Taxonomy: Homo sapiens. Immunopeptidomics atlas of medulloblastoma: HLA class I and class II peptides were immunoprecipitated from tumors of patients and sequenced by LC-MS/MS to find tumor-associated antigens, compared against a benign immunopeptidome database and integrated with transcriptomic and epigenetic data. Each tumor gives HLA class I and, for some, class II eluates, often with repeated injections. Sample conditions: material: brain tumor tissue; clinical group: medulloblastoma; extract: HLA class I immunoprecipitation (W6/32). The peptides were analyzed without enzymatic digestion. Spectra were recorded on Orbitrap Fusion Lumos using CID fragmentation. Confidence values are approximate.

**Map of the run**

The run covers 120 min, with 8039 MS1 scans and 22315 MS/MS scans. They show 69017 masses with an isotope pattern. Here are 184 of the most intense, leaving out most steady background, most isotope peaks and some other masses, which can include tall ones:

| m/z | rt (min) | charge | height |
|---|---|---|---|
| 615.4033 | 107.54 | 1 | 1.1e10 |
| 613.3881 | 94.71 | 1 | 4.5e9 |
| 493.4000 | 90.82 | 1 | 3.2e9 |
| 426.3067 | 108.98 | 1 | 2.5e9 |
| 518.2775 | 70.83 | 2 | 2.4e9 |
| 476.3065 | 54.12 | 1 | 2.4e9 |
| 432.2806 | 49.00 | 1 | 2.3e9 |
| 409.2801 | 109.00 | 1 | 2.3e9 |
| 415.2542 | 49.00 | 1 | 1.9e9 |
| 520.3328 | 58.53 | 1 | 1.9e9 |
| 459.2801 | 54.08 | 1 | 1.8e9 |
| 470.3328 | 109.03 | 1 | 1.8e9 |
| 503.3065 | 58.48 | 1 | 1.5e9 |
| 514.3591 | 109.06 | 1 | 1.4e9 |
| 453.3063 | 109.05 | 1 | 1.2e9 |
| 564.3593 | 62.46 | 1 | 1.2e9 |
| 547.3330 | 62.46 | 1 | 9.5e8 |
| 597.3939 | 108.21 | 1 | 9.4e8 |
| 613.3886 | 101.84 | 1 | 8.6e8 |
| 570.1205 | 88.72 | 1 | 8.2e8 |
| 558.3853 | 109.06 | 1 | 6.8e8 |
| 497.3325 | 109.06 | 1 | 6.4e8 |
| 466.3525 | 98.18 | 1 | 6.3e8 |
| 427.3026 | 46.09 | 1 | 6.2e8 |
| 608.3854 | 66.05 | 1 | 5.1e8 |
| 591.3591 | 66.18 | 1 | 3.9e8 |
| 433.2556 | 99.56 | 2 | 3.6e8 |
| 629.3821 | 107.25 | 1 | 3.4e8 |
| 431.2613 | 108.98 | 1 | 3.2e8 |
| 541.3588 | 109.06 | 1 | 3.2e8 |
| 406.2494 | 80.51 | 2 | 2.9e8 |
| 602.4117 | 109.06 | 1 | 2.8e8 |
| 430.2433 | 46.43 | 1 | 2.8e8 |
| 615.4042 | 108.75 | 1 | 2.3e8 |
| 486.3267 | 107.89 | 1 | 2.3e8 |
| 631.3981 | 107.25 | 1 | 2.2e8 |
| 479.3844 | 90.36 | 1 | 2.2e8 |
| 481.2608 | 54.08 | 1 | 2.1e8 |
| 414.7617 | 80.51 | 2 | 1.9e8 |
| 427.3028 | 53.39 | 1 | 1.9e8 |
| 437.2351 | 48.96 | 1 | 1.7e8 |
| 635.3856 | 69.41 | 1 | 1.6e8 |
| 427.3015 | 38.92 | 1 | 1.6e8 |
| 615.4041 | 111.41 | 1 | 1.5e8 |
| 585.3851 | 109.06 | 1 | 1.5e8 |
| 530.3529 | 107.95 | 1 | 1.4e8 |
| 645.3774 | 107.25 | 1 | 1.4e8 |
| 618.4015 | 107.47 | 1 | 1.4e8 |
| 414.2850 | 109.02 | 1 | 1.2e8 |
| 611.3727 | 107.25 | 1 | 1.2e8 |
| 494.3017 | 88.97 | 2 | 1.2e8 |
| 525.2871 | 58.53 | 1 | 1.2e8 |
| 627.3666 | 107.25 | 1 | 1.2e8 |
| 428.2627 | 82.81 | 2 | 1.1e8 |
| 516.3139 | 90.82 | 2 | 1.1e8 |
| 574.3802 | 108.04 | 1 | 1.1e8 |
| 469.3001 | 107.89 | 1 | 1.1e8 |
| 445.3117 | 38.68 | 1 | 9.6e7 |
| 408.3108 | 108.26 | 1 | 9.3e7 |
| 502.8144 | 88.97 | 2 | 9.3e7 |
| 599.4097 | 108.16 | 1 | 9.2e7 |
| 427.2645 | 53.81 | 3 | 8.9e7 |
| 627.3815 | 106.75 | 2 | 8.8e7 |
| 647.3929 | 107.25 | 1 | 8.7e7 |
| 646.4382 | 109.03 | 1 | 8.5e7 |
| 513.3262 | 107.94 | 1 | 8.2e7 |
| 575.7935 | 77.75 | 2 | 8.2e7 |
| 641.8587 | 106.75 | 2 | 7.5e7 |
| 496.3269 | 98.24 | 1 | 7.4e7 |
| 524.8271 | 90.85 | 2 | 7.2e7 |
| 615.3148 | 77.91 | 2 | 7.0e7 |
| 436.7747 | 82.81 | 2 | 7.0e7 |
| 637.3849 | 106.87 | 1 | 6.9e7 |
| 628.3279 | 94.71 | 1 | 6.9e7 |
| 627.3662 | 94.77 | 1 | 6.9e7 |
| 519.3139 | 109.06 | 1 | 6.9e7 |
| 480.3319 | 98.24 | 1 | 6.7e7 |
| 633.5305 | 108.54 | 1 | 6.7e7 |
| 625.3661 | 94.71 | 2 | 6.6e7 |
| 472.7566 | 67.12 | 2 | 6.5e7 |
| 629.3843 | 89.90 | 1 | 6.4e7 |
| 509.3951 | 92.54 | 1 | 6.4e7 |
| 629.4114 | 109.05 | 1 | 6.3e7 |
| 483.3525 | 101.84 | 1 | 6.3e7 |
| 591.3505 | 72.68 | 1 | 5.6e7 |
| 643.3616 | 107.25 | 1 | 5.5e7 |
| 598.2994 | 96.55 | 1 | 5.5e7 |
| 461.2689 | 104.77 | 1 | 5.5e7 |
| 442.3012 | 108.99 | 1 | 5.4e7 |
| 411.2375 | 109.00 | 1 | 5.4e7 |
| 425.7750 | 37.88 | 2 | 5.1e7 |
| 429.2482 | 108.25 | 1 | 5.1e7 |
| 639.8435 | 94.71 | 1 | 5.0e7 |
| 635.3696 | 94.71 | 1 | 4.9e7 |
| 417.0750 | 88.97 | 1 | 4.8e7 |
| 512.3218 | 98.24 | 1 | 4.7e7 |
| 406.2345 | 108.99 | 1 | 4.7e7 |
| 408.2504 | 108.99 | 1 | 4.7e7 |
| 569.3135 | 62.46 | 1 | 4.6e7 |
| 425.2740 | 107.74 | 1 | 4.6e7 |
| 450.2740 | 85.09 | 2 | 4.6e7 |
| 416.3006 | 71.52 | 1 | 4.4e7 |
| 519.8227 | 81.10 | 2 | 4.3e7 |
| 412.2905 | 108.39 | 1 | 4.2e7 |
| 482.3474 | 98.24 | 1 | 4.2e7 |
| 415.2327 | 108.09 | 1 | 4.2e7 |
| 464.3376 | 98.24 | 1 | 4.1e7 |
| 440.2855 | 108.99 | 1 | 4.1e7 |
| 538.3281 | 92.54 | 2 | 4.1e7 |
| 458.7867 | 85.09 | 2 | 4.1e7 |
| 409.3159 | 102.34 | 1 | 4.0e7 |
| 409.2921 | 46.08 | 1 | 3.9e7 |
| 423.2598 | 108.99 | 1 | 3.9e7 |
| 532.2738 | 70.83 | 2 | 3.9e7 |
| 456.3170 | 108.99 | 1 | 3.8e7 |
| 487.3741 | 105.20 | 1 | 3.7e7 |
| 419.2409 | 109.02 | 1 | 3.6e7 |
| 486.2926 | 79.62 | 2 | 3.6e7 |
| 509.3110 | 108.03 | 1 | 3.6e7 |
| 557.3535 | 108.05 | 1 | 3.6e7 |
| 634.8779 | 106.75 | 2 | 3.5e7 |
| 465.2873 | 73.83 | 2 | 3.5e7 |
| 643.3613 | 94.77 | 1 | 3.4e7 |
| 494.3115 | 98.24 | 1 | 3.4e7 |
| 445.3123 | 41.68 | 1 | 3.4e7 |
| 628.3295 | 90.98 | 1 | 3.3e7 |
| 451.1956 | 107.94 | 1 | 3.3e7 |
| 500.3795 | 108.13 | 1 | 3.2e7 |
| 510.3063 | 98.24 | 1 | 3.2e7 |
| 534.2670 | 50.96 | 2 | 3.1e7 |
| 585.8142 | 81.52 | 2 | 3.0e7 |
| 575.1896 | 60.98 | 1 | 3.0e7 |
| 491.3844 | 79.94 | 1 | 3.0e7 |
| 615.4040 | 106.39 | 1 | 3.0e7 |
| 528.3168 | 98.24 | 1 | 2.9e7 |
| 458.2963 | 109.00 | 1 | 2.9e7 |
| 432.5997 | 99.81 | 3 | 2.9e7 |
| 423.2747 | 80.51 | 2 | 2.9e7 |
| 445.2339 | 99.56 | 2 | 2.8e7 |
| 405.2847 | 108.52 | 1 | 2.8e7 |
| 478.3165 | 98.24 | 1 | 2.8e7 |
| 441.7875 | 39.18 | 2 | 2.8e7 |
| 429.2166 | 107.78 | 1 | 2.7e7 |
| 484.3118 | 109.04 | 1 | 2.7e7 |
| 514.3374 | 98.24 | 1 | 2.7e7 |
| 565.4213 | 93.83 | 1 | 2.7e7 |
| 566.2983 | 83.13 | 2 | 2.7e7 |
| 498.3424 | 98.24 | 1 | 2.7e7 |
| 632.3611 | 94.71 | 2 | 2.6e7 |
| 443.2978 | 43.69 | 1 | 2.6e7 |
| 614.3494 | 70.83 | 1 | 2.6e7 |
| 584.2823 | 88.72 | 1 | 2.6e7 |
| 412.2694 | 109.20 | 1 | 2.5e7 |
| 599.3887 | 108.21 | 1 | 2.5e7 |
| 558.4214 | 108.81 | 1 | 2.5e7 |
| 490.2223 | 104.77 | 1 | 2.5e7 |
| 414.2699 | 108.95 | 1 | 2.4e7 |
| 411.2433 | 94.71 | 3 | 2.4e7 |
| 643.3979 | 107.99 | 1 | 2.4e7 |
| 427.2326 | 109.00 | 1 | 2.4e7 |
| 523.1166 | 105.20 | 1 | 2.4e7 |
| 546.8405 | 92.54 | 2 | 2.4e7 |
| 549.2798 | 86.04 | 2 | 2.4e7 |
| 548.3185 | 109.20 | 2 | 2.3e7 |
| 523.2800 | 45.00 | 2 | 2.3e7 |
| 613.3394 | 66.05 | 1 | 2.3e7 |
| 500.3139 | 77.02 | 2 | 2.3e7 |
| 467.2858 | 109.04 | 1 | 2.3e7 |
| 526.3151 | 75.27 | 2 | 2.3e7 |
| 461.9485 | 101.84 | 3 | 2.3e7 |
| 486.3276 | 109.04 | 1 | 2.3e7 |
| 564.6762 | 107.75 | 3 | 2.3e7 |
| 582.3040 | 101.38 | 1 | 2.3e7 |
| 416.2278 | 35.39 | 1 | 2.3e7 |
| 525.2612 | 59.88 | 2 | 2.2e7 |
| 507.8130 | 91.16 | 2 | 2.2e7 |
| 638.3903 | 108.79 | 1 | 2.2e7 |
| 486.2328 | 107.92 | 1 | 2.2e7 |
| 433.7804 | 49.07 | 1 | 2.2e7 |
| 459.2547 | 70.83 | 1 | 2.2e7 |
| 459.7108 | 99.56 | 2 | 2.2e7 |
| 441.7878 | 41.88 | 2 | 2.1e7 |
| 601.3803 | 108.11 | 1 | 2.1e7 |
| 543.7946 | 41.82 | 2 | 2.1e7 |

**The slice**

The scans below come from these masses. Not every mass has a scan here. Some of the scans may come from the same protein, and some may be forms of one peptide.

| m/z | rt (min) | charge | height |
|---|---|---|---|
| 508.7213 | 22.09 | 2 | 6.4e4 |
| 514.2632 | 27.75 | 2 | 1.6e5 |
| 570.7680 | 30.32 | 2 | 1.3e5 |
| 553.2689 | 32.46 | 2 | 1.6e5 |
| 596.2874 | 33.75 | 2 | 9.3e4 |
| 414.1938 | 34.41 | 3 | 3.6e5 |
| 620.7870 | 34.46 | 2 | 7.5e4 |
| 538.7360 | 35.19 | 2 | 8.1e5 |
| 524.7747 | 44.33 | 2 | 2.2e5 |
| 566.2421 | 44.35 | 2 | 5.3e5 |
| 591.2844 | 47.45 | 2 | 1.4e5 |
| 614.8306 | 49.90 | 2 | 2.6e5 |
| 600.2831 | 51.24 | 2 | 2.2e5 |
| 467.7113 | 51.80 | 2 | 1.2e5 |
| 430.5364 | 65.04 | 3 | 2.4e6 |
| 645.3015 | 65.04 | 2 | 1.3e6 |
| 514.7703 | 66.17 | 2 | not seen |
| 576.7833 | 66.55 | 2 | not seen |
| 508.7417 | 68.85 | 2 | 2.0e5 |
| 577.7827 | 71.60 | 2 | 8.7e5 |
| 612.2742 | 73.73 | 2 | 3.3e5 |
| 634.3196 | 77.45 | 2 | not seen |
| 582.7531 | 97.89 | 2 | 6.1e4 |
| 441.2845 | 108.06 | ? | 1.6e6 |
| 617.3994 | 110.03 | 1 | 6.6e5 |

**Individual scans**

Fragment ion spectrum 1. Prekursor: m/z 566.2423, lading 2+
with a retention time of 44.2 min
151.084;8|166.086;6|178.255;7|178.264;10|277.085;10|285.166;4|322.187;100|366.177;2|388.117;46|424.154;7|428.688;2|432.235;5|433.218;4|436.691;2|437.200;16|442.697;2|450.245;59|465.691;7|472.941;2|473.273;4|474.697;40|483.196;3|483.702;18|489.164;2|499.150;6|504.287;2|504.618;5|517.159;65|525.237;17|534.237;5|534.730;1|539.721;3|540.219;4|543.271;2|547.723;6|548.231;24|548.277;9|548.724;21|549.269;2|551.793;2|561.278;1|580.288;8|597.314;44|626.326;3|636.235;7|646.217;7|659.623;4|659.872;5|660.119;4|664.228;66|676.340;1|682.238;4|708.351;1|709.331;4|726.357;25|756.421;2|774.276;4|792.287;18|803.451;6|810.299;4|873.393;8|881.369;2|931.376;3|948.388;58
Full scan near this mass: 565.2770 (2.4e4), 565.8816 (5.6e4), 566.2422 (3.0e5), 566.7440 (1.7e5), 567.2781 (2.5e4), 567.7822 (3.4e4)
Top hit: EEM[+15.9949]EFQRF
P(correct): 99%
Lower-ranked matches: none close
Fragment ions:
322.187 → y2
664.228 → b5-H2O
517.159 → b4-H2O
450.245 → y3
948.388 → b7-H2O
388.117 → b3-H2O
597.314 → y4
474.697 → b7-H2O²⁺
726.357 → y5
483.702 → b7²⁺
792.287 → b6-H2O
437.200 → y6²⁺
277.085 → internal EM[+15.9949]
873.393 → y6
580.288 → y4-NH3
424.154 → internal M[+15.9949]EF
166.086 → y1
432.235 → y3-H2O
810.299 → b6
285.166 → internal QR
709.331 → y5-NH3
682.238 → b5
433.218 → y3-NH3
428.688 → y6-NH3²⁺
708.351 → y5-H2O
561.278 → internal EFQR

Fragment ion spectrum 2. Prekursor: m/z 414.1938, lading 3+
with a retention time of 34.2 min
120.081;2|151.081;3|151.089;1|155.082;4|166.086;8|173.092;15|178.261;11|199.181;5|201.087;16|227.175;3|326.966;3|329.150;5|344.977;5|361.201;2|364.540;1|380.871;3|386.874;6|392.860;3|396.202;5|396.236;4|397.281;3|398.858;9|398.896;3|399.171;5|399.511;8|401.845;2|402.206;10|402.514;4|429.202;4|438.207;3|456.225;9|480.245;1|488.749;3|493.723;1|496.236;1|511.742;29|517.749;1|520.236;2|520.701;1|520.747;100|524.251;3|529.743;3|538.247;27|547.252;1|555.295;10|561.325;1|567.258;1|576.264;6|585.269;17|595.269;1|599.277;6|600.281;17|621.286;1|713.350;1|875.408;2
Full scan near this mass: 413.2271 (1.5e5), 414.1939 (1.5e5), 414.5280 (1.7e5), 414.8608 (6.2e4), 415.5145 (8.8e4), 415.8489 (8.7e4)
Top hit: AEEAM[+15.9949]KHVYF
P(correct): 99%
Lower-ranked matches: none close
Fragment ions:
520.747 → y8²⁺
511.742 → y8-H2O²⁺
538.247 → b9²⁺
585.269 → y9²⁺
201.087 → b2
173.092 → a2
456.225 → y7²⁺
166.086 → y1
576.264 → y9-H2O²⁺
329.150 → y2
488.749 → y8-CH4SO²⁺
392.860 → prec-CH4SO³⁺
120.081 → immonium F

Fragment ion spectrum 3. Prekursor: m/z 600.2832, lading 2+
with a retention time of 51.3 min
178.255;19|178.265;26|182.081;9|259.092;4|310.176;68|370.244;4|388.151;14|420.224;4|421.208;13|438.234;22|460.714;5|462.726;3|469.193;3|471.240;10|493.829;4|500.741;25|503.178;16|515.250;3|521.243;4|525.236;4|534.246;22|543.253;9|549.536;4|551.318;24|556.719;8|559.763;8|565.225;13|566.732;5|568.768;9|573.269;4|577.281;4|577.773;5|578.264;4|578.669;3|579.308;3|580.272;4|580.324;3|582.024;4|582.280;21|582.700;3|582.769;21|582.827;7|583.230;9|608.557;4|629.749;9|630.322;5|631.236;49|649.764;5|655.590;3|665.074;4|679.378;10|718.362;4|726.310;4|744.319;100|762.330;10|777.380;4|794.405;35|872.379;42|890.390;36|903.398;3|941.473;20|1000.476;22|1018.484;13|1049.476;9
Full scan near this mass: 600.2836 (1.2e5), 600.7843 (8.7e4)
Top hit: EEFDQLQKY
P(correct): 99%
Lower-ranked matches: none close
Fragment ions:
744.319 → b6-H2O
310.176 → y2
631.236 → b5-H2O
872.379 → b7-H2O
890.390 → b7
794.405 → y6
500.741 → b8-H2O²⁺
551.318 → y4
438.234 → y3
1000.476 → b8-H2O
941.473 → y7
503.178 → b4-H2O
388.151 → b3-H2O
1018.484 → b8
421.208 → y3-NH3
679.378 → y5
471.240 → y7²⁺
762.330 → b6
182.081 → y1
370.244 → internal LQK
259.092 → b2
777.380 → y6-NH3
420.224 → y3-H2O
462.726 → y7-NH3²⁺

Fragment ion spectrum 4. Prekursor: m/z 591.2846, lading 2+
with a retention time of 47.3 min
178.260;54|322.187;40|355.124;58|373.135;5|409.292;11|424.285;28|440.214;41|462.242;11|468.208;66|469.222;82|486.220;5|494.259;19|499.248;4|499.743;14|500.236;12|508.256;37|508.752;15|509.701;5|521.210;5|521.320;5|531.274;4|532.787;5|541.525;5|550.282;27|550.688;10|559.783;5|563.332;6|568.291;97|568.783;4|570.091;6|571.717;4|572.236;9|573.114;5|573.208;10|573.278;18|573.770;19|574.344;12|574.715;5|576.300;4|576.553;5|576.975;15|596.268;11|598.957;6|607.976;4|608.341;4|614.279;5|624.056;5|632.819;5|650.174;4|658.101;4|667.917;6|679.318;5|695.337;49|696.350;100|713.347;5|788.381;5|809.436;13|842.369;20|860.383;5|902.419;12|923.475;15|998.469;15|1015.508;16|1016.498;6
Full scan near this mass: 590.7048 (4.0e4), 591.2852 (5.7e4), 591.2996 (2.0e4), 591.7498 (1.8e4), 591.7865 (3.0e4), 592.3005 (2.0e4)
Top hit: EENLQVM[+15.9949]RF
P(correct): 99%
Lower-ranked matches: none close
Fragment ions:
696.350 → y5
568.291 → y4
469.222 → y3
468.208 → b4-H2O
355.124 → b3-H2O
695.337 → b6-H2O
322.187 → y2
550.282 → y4-H2O
842.369 → b7-H2O
998.469 → b8-H2O
923.475 → y7
508.752 → b8²⁺
499.743 → b8-H2O²⁺
809.436 → y6
500.236 → b8-NH3²⁺
596.268 → b5-H2O
462.242 → y7²⁺
713.347 → b6
679.318 → y5-NH3
486.220 → b4
860.383 → b7
614.279 → b5
373.135 → b3
531.274 → internal QVM[+15.9949]R

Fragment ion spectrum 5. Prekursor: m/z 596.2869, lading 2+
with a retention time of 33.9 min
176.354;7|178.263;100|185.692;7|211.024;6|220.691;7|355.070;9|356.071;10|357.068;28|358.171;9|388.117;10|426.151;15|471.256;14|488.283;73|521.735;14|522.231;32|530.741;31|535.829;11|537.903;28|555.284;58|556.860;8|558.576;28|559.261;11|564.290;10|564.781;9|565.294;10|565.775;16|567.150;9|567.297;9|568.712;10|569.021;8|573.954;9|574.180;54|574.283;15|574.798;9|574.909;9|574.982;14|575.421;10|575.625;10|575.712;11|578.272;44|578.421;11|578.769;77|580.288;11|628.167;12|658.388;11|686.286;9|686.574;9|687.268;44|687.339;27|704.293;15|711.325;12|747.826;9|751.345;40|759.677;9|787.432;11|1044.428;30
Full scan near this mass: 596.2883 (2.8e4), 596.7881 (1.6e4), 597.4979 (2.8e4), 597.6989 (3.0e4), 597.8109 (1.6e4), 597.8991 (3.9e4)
Top hit: QEM[+15.9949]EGLKNNL
P(correct): 85%
Lower-ranked matches: none close
Fragment ions:
488.283 → y4
574.180 → b5-NH3
687.268 → b6-NH3
522.231 → b9-NH3²⁺
530.741 → b9²⁺
704.293 → b6
521.735 → b9-H2O²⁺
471.256 → y4-NH3
658.388 → y6
787.432 → y7
388.117 → b3-NH3
564.290 → prec-CH4SO²⁺
686.286 → b6-H2O

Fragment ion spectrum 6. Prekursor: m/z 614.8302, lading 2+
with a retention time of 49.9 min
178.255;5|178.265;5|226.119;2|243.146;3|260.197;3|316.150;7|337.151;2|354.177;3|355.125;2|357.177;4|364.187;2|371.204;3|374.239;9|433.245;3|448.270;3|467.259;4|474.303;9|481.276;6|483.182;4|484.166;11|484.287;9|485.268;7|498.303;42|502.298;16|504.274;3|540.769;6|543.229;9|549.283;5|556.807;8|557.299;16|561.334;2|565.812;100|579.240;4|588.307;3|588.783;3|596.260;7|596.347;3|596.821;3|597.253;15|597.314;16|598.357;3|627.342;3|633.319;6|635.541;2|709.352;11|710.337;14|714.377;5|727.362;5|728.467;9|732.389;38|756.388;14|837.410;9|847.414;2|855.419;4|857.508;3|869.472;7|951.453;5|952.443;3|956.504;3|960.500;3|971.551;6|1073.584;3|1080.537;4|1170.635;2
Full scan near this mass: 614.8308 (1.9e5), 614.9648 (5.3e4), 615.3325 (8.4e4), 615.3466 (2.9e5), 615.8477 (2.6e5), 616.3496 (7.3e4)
Top hit: QENELLQNKL
P(correct): 99%
Lower-ranked matches: none close
Fragment ions:
502.298 → y4
597.253 → b5-NH3
710.337 → b6-NH3
709.352 → b6-H2O
484.166 → b4-NH3
484.287 → y4-H2O
728.467 → y6
374.239 → y3
837.410 → b7-H2O
485.268 → y4-NH3
971.551 → y8
540.769 → b9-NH3²⁺
549.283 → b9²⁺
727.362 → b6
951.453 → b8-H2O
855.419 → b7
1080.537 → b9-NH3
357.177 → internal NEL
483.182 → b4-H2O
598.357 → y5-NH3
371.204 → internal QNK
952.443 → b8-NH3
260.197 → y2
857.508 → y7
355.125 → b3-NH3
Probable second peptide in the scan: RLLDEEISRV [z=2] - y4 474.303, b4 498.303, b5 627.342, y6 732.389, b6 756.388, y7 847.414, b7 869.472, b8 956.504, y8 960.500, y9 1073.584

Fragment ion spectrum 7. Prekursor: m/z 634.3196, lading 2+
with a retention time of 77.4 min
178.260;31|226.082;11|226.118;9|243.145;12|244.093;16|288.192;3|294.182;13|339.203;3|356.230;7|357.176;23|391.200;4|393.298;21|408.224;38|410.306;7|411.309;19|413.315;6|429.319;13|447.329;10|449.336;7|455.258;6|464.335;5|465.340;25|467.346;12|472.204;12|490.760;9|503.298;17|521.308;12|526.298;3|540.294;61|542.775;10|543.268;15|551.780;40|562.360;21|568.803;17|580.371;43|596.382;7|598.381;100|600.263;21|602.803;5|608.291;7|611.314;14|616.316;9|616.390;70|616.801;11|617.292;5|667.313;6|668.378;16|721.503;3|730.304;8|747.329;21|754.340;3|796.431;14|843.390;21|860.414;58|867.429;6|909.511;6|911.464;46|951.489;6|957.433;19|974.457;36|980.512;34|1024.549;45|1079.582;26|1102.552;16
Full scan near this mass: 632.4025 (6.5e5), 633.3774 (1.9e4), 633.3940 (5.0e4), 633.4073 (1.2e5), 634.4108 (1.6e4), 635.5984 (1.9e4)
Top hit: NELDQFINKF
P(correct): 99%
Lower-ranked matches: none close
Fragment ions:
860.414 → b7
911.464 → y7
1024.549 → y8
551.780 → b9²⁺
408.224 → y3
974.457 → b8
357.176 → b3
600.263 → b5
747.329 → b6
843.390 → b7-NH3
957.433 → b8-NH3
503.298 → y4-H2O
1102.552 → b9
244.093 → b2
668.378 → y5
543.268 → b9-NH3²⁺
796.431 → y6
294.182 → y2
243.145 → internal NK
472.204 → b4
521.308 → y4
226.082 → b2-H2O
542.775 → b9-H2O²⁺
730.304 → b6-NH3
356.230 → internal INK
391.200 → y3-NH3
Probable second peptide in the scan: KLM[+15.9949]DYSLLVGI [z=2] - y3 288.192, b5 667.313, b6 754.340, b7 867.429, b8 980.512, b9 1079.582

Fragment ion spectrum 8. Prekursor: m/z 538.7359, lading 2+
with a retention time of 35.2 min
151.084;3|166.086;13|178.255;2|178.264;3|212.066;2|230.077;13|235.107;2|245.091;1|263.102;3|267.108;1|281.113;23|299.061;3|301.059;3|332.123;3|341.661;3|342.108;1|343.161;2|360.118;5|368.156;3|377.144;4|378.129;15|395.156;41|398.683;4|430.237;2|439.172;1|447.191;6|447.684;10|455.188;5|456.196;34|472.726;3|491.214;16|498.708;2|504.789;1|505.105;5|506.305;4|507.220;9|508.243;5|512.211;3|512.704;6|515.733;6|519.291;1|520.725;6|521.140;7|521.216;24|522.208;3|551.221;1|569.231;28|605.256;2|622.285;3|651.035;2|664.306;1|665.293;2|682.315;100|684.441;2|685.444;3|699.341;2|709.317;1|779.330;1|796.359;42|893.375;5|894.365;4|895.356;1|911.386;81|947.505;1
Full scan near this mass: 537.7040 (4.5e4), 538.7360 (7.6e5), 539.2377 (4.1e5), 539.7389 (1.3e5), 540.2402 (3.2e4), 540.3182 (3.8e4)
Top hit: HETSNINDF
P(correct): 99%
Lower-ranked matches: none close
Fragment ions:
682.315 → b6
911.386 → b8
796.359 → b7
395.156 → y3
456.196 → b8²⁺
569.231 → b5
281.113 → y2
491.214 → y4-NH3
378.129 → y3-NH3
230.077 → internal ND
166.086 → y1
447.684 → b8-NH3²⁺
447.191 → b8-H2O²⁺
508.243 → y4
455.188 → b4
893.375 → b8-H2O
377.144 → y3-H2O
894.365 → b8-NH3
398.683 → b7²⁺
368.156 → b3
622.285 → y5
263.102 → y2-H2O
341.661 → b6²⁺
665.293 → b6-NH3
343.161 → internal IND
605.256 → y5-NH3
267.108 → b2
551.221 → b5-H2O
709.317 → y6
779.330 → b7-NH3
664.306 → b6-H2O

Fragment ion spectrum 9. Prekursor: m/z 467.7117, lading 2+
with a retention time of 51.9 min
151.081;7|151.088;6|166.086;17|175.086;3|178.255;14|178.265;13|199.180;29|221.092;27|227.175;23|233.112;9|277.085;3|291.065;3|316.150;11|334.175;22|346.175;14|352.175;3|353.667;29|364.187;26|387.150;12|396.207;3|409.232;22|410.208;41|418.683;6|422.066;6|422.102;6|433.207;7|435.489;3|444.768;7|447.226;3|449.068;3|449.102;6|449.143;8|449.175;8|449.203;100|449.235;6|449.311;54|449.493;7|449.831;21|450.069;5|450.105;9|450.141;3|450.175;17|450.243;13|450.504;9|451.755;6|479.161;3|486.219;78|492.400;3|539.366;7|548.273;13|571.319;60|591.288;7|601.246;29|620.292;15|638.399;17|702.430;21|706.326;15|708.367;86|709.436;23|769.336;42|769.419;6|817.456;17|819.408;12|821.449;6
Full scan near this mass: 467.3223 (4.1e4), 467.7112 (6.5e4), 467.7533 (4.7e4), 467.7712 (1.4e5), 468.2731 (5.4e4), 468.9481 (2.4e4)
Top hit: AEGEVDPAF
P(correct): 99%
Lower-ranked matches: none close
Fragment ions:
449.203 → y4
486.219 → b5
769.336 → b8
601.246 → b6
334.175 → y3
166.086 → y1
548.273 → y5
387.150 → b4

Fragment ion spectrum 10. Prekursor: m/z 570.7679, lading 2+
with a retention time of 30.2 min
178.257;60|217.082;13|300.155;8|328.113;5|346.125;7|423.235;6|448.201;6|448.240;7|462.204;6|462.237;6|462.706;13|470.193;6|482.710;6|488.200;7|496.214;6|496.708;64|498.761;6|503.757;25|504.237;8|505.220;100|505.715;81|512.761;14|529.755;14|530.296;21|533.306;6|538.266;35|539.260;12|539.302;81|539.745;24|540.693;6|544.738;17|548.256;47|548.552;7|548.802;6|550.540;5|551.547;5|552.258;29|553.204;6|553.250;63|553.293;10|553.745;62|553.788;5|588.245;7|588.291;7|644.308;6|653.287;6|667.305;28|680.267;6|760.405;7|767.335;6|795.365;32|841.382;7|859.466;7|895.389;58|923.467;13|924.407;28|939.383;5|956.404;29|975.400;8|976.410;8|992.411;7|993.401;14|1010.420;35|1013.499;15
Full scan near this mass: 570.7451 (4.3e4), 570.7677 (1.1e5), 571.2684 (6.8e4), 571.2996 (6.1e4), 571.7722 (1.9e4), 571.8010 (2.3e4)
Top hit: ALDESHNQNL
P(correct): 99%
Lower-ranked matches: none close
Fragment ions:
505.220 → b9²⁺
496.708 → b9-NH3²⁺
895.389 → b8
956.404 → y8
300.155 → b3
841.382 → y7
992.411 → b9-NH3
448.201 → b8²⁺
470.193 → y8-NH3²⁺
496.214 → b9-H2O²⁺
767.335 → b7
653.287 → b6
939.383 → y8-NH3
Probable second peptide in the scan: SEEGAEDRTF [z=2] - b2 217.082, b3 346.125, y3 423.235, y5 667.305, y7 795.365, y8 924.407, b9 975.400

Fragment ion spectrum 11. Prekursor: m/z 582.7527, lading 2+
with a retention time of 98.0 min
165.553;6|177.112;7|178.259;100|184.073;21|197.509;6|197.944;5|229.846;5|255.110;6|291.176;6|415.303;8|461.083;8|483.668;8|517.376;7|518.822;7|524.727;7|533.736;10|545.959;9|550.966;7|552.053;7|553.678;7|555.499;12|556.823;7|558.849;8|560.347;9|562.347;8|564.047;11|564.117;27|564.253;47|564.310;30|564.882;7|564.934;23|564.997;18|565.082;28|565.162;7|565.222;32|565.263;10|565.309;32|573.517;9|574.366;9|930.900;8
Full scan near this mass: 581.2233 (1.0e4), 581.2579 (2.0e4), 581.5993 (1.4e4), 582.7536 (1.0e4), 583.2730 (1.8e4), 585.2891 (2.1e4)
Top hit: no peptide assigned

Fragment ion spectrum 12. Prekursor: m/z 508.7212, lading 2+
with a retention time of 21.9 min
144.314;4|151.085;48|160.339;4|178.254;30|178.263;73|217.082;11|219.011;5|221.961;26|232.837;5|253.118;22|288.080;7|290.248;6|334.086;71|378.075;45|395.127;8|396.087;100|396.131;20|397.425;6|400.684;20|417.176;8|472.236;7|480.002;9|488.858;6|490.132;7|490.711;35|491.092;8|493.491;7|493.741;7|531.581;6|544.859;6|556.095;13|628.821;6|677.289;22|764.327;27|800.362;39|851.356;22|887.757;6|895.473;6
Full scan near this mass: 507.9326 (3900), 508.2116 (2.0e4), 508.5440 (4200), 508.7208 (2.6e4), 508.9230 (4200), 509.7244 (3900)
Top hit: SENM[+15.9949]KASSF
P(correct): 99%
Lower-ranked matches: none close
Fragment ions:
800.362 → y7
764.327 → b7
253.118 → y2
677.289 → b6
851.356 → b8
400.684 → y7²⁺
217.082 → b2
417.176 → b8-H2O²⁺

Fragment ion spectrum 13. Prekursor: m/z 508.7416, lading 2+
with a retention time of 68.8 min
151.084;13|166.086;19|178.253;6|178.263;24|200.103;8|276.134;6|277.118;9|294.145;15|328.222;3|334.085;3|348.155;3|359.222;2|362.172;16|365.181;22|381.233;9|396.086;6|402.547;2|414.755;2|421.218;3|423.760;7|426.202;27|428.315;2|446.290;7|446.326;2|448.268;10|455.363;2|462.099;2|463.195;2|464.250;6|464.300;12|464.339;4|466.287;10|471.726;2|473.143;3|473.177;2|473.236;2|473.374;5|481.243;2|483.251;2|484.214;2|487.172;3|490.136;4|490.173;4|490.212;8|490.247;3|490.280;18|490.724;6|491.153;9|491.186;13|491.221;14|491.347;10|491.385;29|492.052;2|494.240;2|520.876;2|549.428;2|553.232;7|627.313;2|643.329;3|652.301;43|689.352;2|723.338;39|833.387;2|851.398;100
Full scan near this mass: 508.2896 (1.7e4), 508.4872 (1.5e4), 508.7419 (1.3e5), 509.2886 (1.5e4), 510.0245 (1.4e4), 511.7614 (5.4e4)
Top hit: M[+15.9949]EIYVAQF
P(correct): 99%
Lower-ranked matches: none close
Fragment ions:
851.398 → b7
652.301 → b5
723.338 → b6
365.181 → y3
166.086 → y1
362.172 → a3
294.145 → y2
277.118 → y2-NH3
200.103 → internal AQ
553.232 → b4
276.134 → y2-H2O
464.250 → y4
348.155 → y3-NH3
627.313 → y5
833.387 → b7-H2O

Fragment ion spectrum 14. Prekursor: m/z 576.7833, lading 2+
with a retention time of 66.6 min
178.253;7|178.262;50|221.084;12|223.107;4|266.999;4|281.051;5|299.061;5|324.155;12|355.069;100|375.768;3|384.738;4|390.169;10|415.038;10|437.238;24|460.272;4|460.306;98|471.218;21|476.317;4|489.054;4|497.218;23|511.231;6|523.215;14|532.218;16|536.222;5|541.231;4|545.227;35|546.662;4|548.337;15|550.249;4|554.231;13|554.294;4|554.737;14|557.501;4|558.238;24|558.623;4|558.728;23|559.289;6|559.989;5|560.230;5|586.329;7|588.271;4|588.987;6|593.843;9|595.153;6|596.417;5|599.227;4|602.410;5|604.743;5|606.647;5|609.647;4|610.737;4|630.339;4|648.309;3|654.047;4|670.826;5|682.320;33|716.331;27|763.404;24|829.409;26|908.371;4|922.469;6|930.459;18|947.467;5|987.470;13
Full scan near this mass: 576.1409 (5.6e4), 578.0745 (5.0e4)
Top hit: IEM[+15.9949]PTQITGF
P(correct): 99%
Lower-ranked matches: none close
Fragment ions:
716.331 → b6
829.409 → b7
763.404 → y7
437.238 → y4
930.459 → b8
987.470 → b9
324.155 → y3
390.169 → b3
588.271 → b5
223.107 → y2

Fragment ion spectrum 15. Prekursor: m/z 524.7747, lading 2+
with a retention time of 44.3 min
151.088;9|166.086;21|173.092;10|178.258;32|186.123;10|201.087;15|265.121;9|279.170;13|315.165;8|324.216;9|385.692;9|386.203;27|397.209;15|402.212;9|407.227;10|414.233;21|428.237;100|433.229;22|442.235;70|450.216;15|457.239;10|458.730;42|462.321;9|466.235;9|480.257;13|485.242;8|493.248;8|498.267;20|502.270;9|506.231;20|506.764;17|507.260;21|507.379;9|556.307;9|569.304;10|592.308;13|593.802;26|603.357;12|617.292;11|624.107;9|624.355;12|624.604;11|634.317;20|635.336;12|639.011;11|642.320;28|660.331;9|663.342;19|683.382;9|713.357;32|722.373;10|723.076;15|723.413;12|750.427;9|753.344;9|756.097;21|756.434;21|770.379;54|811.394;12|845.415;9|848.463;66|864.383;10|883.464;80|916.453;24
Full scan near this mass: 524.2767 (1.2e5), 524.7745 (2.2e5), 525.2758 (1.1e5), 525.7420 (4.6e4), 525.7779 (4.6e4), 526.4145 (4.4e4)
Top hit: AEGKAGGAAGLF
P(correct): 99%
Lower-ranked matches: none close
Fragment ions:
883.464 → b11
442.235 → b11²⁺
848.463 → y10
770.379 → b10
713.357 → b9
642.320 → b8
386.203 → b4
433.229 → b11-H2O²⁺
166.086 → y1
663.342 → y8
201.087 → b2
279.170 → y2
592.308 → y7
173.092 → a2
186.123 → internal GK
457.239 → b5
407.227 → y4
385.692 → b10²⁺
315.165 → internal EGK
Probable second peptide in the scan: KYLDNPNAL [z=2] - y4 414.233, b5 634.317, b7 845.415, b8 916.453

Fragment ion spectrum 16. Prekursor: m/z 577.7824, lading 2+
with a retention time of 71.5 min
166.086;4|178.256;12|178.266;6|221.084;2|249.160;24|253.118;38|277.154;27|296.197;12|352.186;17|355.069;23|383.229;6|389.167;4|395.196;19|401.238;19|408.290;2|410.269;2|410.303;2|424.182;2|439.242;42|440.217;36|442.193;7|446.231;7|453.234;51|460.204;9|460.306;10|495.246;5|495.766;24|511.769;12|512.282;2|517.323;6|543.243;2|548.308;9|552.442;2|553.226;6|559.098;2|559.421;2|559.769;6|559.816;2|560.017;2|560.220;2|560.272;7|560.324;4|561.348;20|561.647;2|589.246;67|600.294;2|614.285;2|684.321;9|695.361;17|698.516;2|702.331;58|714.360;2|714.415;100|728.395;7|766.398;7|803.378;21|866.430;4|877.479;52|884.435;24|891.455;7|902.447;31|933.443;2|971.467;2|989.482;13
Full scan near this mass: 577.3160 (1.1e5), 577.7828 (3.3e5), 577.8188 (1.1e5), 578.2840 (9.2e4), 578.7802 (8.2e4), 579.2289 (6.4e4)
Top hit: SEATAELTVSF
P(correct): 99%
Lower-ranked matches: none close
Fragment ions:
589.246 → b6
702.331 → b7
453.234 → y4
253.118 → y2
902.447 → b9
884.435 → b9-H2O
803.378 → b8
401.238 → internal LTVS
352.186 → y3
695.361 → y6
989.482 → b10
684.321 → b7-H2O
460.204 → b5
548.308 → y5-H2O
442.193 → b5-H2O
766.398 → y7
389.167 → b4
166.086 → y1
971.467 → b10-H2O

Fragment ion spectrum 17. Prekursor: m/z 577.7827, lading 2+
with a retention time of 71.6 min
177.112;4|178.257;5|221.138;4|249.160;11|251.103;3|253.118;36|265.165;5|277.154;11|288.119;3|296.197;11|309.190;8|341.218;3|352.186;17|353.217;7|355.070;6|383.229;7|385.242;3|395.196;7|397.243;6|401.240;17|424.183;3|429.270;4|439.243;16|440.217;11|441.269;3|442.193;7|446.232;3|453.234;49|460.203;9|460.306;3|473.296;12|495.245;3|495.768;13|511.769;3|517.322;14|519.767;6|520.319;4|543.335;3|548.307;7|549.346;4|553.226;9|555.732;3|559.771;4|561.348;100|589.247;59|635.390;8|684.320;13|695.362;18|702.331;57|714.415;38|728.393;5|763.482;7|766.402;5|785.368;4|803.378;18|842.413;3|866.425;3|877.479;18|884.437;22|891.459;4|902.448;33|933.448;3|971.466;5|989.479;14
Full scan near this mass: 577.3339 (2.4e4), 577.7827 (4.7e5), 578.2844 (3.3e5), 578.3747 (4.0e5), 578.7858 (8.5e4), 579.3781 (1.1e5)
Same precursor as scan 16 and at about the same time. The peaks in common include that scan's b8, b9, b10, y2, y3, y4, y6 and y7.
Top hit: SEATAELTVSF
P(correct): 99%
Lower-ranked matches: none close
Fragment ions:
589.247 → b6
702.331 → b7
453.234 → y4
253.118 → y2
902.448 → b9
884.437 → b9-H2O
803.378 → b8
695.362 → y6
401.240 → internal LTVS
352.186 → y3
989.479 → b10
684.320 → b7-H2O
460.203 → b5
442.193 → b5-H2O
548.307 → y5-H2O
971.466 → b10-H2O
766.402 → y7
785.368 → b8-H2O
288.119 → b3

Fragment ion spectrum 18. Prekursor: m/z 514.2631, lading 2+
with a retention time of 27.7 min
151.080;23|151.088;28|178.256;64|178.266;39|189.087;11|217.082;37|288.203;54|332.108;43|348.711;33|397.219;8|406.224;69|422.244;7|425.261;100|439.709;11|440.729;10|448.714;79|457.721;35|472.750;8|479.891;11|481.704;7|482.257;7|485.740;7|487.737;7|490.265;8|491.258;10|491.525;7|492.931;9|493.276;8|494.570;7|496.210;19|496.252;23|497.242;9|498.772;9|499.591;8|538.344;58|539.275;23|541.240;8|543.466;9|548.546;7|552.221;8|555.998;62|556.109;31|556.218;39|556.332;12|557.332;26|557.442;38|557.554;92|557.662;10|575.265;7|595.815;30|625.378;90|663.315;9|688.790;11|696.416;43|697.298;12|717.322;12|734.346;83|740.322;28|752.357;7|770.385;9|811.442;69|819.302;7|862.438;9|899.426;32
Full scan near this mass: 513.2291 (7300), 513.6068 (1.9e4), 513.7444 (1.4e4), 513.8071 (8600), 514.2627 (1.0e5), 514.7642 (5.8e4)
Top hit: SEDASIHRL
P(correct): 99%
Lower-ranked matches: none close
Fragment ions:
425.261 → y3
625.378 → y5
448.714 → b8²⁺
406.224 → y7²⁺
811.442 → y7
538.344 → y4
288.203 → y2
696.416 → y6
332.108 → b3
217.082 → b2
348.711 → y6²⁺
740.322 → b7
189.087 → a2
439.709 → b8-H2O²⁺
397.219 → y7-H2O²⁺
Probable second peptide in the scan: KENYAGAKF [z=2] - y5 493.276, b7 734.346, y7 770.385, b8 862.438, y8 899.426

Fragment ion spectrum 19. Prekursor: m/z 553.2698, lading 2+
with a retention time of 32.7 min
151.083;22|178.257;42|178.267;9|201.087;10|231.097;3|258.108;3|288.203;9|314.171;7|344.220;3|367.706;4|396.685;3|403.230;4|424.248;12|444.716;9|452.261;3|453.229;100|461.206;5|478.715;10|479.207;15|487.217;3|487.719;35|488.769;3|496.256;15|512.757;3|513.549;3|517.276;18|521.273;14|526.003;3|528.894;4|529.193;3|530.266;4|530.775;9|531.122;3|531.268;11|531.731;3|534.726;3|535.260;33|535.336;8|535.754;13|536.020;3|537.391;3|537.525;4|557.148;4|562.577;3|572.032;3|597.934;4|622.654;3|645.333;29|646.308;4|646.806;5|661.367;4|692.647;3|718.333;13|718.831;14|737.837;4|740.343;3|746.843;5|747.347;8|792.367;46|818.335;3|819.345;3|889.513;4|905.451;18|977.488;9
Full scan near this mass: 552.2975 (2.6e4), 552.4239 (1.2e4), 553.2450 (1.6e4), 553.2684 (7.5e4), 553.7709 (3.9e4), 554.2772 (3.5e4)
Top hit: AEIM[+15.9949]QNDRL
P(correct): 99%
Lower-ranked matches: none close
Fragment ions:
453.229 → y7²⁺
792.367 → y6
487.719 → b8²⁺
645.333 → y5
517.276 → y4
905.451 → y7
479.207 → b8-NH3²⁺
521.273 → prec-CH4SO²⁺
201.087 → b2
478.715 → b8-H2O²⁺
288.203 → y2
444.716 → y7-NH3²⁺
314.171 → b3
461.206 → b4
403.230 → y3
819.345 → b7+i
396.685 → y6²⁺
818.335 → b7

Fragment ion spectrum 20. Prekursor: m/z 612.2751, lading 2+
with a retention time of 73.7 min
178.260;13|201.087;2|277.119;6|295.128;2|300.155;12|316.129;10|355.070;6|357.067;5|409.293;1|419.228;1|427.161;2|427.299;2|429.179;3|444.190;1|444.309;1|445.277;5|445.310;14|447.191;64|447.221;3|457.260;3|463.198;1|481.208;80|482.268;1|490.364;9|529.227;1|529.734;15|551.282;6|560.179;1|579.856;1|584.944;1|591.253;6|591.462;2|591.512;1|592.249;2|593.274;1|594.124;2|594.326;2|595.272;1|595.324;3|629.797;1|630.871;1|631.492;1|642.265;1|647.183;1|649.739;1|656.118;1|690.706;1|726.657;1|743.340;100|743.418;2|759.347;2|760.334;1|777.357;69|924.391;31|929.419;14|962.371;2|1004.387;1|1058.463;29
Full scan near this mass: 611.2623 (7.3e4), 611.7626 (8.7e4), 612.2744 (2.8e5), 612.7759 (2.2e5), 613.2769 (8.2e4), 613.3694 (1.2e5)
Top hit: AEVM[+15.9949]PAQWEF
P(correct): 99%
Lower-ranked matches: none close
Fragment ions:
743.340 → b7
481.208 → y3
777.357 → y6
447.191 → b4
924.391 → y7
1058.463 → b9
929.419 → b8
300.155 → b3
316.129 → internal WE
277.119 → y2-H2O
591.253 → y4-H2O
551.282 → b6-CH4SO
429.179 → b4-H2O
201.087 → b2
759.347 → y6-H2O
295.128 → y2
444.190 → internal QWE
760.334 → y6-NH3
463.198 → y3-H2O

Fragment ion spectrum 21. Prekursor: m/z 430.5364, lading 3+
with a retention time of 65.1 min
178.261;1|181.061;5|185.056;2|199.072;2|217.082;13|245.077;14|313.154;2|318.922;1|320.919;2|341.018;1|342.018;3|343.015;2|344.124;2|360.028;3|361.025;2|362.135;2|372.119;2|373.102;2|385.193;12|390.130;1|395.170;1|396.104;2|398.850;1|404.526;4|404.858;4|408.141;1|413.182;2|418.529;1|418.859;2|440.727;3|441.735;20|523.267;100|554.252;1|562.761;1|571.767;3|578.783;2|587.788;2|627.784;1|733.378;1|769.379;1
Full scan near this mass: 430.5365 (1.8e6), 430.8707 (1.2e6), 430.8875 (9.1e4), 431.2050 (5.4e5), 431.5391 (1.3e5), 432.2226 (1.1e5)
Top hit: DEYIYRHFF
P(correct): 99%
Lower-ranked matches: none close
Fragment ions:
523.267 → y7²⁺
441.735 → y6²⁺
245.077 → b2
217.082 → a2
385.193 → y5²⁺
578.783 → y8-H2O²⁺
313.154 → y2
587.788 → y8²⁺
769.379 → y5
554.252 → b8-NH3²⁺
562.761 → b8²⁺
390.130 → b3-H2O
408.141 → b3

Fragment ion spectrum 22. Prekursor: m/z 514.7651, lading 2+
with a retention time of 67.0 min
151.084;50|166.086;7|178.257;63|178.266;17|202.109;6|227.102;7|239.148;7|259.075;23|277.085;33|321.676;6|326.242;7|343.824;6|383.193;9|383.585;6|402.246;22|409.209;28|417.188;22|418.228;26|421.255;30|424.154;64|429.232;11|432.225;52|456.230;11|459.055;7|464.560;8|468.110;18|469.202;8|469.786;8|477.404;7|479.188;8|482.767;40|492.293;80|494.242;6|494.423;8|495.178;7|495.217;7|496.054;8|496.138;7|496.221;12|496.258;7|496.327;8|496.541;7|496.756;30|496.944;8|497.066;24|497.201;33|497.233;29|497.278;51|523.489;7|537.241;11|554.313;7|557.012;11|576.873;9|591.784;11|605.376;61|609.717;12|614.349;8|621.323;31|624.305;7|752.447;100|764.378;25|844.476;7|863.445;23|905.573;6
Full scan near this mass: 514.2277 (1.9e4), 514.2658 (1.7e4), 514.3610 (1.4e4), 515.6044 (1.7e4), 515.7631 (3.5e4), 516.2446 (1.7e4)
Top hit: M[+15.9949]EFLARVF
P(correct): 99%
Lower-ranked matches: none close
Fragment ions:
752.447 → y6
492.293 → y4
424.154 → b3
605.376 → y5
432.225 → b7²⁺
482.767 → prec-CH4SO²⁺
277.085 → b2
421.255 → y3
764.378 → b6
863.445 → b7
259.075 → b2-H2O
537.241 → b4
166.086 → y1

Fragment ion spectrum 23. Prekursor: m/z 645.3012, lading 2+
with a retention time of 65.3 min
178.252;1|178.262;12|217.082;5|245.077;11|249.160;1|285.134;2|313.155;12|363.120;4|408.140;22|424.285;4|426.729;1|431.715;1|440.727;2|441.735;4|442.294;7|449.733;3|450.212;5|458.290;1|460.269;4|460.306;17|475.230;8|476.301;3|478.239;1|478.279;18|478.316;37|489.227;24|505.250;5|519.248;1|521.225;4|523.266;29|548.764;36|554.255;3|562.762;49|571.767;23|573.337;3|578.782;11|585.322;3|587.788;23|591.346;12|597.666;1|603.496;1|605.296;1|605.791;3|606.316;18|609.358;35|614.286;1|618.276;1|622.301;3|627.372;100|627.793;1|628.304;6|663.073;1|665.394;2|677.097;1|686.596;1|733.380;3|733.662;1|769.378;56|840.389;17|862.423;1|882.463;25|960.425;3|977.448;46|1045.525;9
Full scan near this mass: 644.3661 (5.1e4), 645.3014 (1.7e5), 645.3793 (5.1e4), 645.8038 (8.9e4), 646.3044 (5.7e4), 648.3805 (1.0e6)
Same neutral mass as scan 21, at another charge and at about the same time. The peaks in common include scan 21's b2, b3, b8²⁺, y2, y5, y6²⁺, y7²⁺ and y8²⁺.
Top hit: DEYIYRHFF
P(correct): 99%
Lower-ranked matches: none close
Fragment ions:
769.378 → y5
562.762 → b8²⁺
977.448 → b7
523.266 → y7²⁺
882.463 → y6
489.227 → b7²⁺
587.788 → y8²⁺
408.140 → b3
606.316 → y4
840.389 → b6
313.155 → y2
245.077 → b2
578.782 → y8-H2O²⁺
1045.525 → y7
217.082 → a2
450.212 → y3
441.735 → y6²⁺
521.225 → b4
960.425 → b7-NH3
285.134 → internal HF

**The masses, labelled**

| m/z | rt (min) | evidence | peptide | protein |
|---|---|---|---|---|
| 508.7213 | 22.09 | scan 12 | SENM[+15.9949]KASSF | GAR1 |
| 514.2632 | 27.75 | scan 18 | SEDASIHRL | DHX38 |
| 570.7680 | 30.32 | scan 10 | ALDESHNQNL | STK10 |
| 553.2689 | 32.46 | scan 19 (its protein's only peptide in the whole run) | AEIM[+15.9949]QNDRL | PPM1L (rests on one peptide) |
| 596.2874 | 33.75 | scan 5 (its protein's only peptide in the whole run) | QEM[+15.9949]EGLKNNL | CCDC68 (rests on one peptide) |
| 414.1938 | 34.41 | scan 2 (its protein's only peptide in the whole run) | AEEAM[+15.9949]KHVYF | CDK17 (rests on one peptide) |
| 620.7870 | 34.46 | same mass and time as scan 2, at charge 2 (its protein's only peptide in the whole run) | AEEAM[+15.9949]KHVYF | CDK17 (rests on one peptide) |
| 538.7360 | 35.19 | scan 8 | HETSNINDF | GLUL |
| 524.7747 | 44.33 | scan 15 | AEGKAGGAAGLF | BIN2 |
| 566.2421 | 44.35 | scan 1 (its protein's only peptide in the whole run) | EEM[+15.9949]EFQRF | POLE3 (rests on one peptide) |
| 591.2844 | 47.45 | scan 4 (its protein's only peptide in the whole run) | EENLQVM[+15.9949]RF | KIF23 (rests on one peptide) |
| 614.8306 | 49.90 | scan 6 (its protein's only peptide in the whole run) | QENELLQNKL | MACO1 (rests on one peptide) |
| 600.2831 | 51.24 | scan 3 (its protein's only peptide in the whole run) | EEFDQLQKY | DGKG (rests on one peptide) |
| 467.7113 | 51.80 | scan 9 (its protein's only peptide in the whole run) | AEGEVDPAF | MGAT4B (rests on one peptide) |
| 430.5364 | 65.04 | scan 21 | DEYIYRHFF | CCPG1 |
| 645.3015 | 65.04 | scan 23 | DEYIYRHFF | CCPG1 |
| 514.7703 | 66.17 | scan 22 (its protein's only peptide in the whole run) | M[+15.9949]EFLARVF | NDN (rests on one peptide) |
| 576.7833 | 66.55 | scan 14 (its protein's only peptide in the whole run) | IEM[+15.9949]PTQITGF | ZMYM6 (rests on one peptide) |
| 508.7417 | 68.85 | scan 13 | M[+15.9949]EIYVAQF | BIN2 |
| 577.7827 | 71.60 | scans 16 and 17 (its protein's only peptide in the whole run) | SEATAELTVSF | GP6 (rests on one peptide) |
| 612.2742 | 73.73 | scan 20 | AEVM[+15.9949]PAQWEF | GLUL |
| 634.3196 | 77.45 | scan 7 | NELDQFINKF | CCPG1 |
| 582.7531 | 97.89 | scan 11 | unknown | - |
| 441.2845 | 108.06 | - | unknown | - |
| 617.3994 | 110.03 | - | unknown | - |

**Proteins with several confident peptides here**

- Scans 7, 21 and 23: 2 peptides of Cell cycle progression protein 1 (CCPG1, Q9ULG6). These scans cover residues 675-684 and 726-734 of its 757 residues.
- Scans 8 and 20: 2 peptides of Glutamine synthetase (GLUL, P15104). These scans cover residues 195-204 and 304-312 of its 373 residues.
- Scans 13 and 15: 2 peptides of Bridging integrator 2 (BIN2, Q9UBW5). These scans cover residues 2-13 and 125-132 of its 565 residues.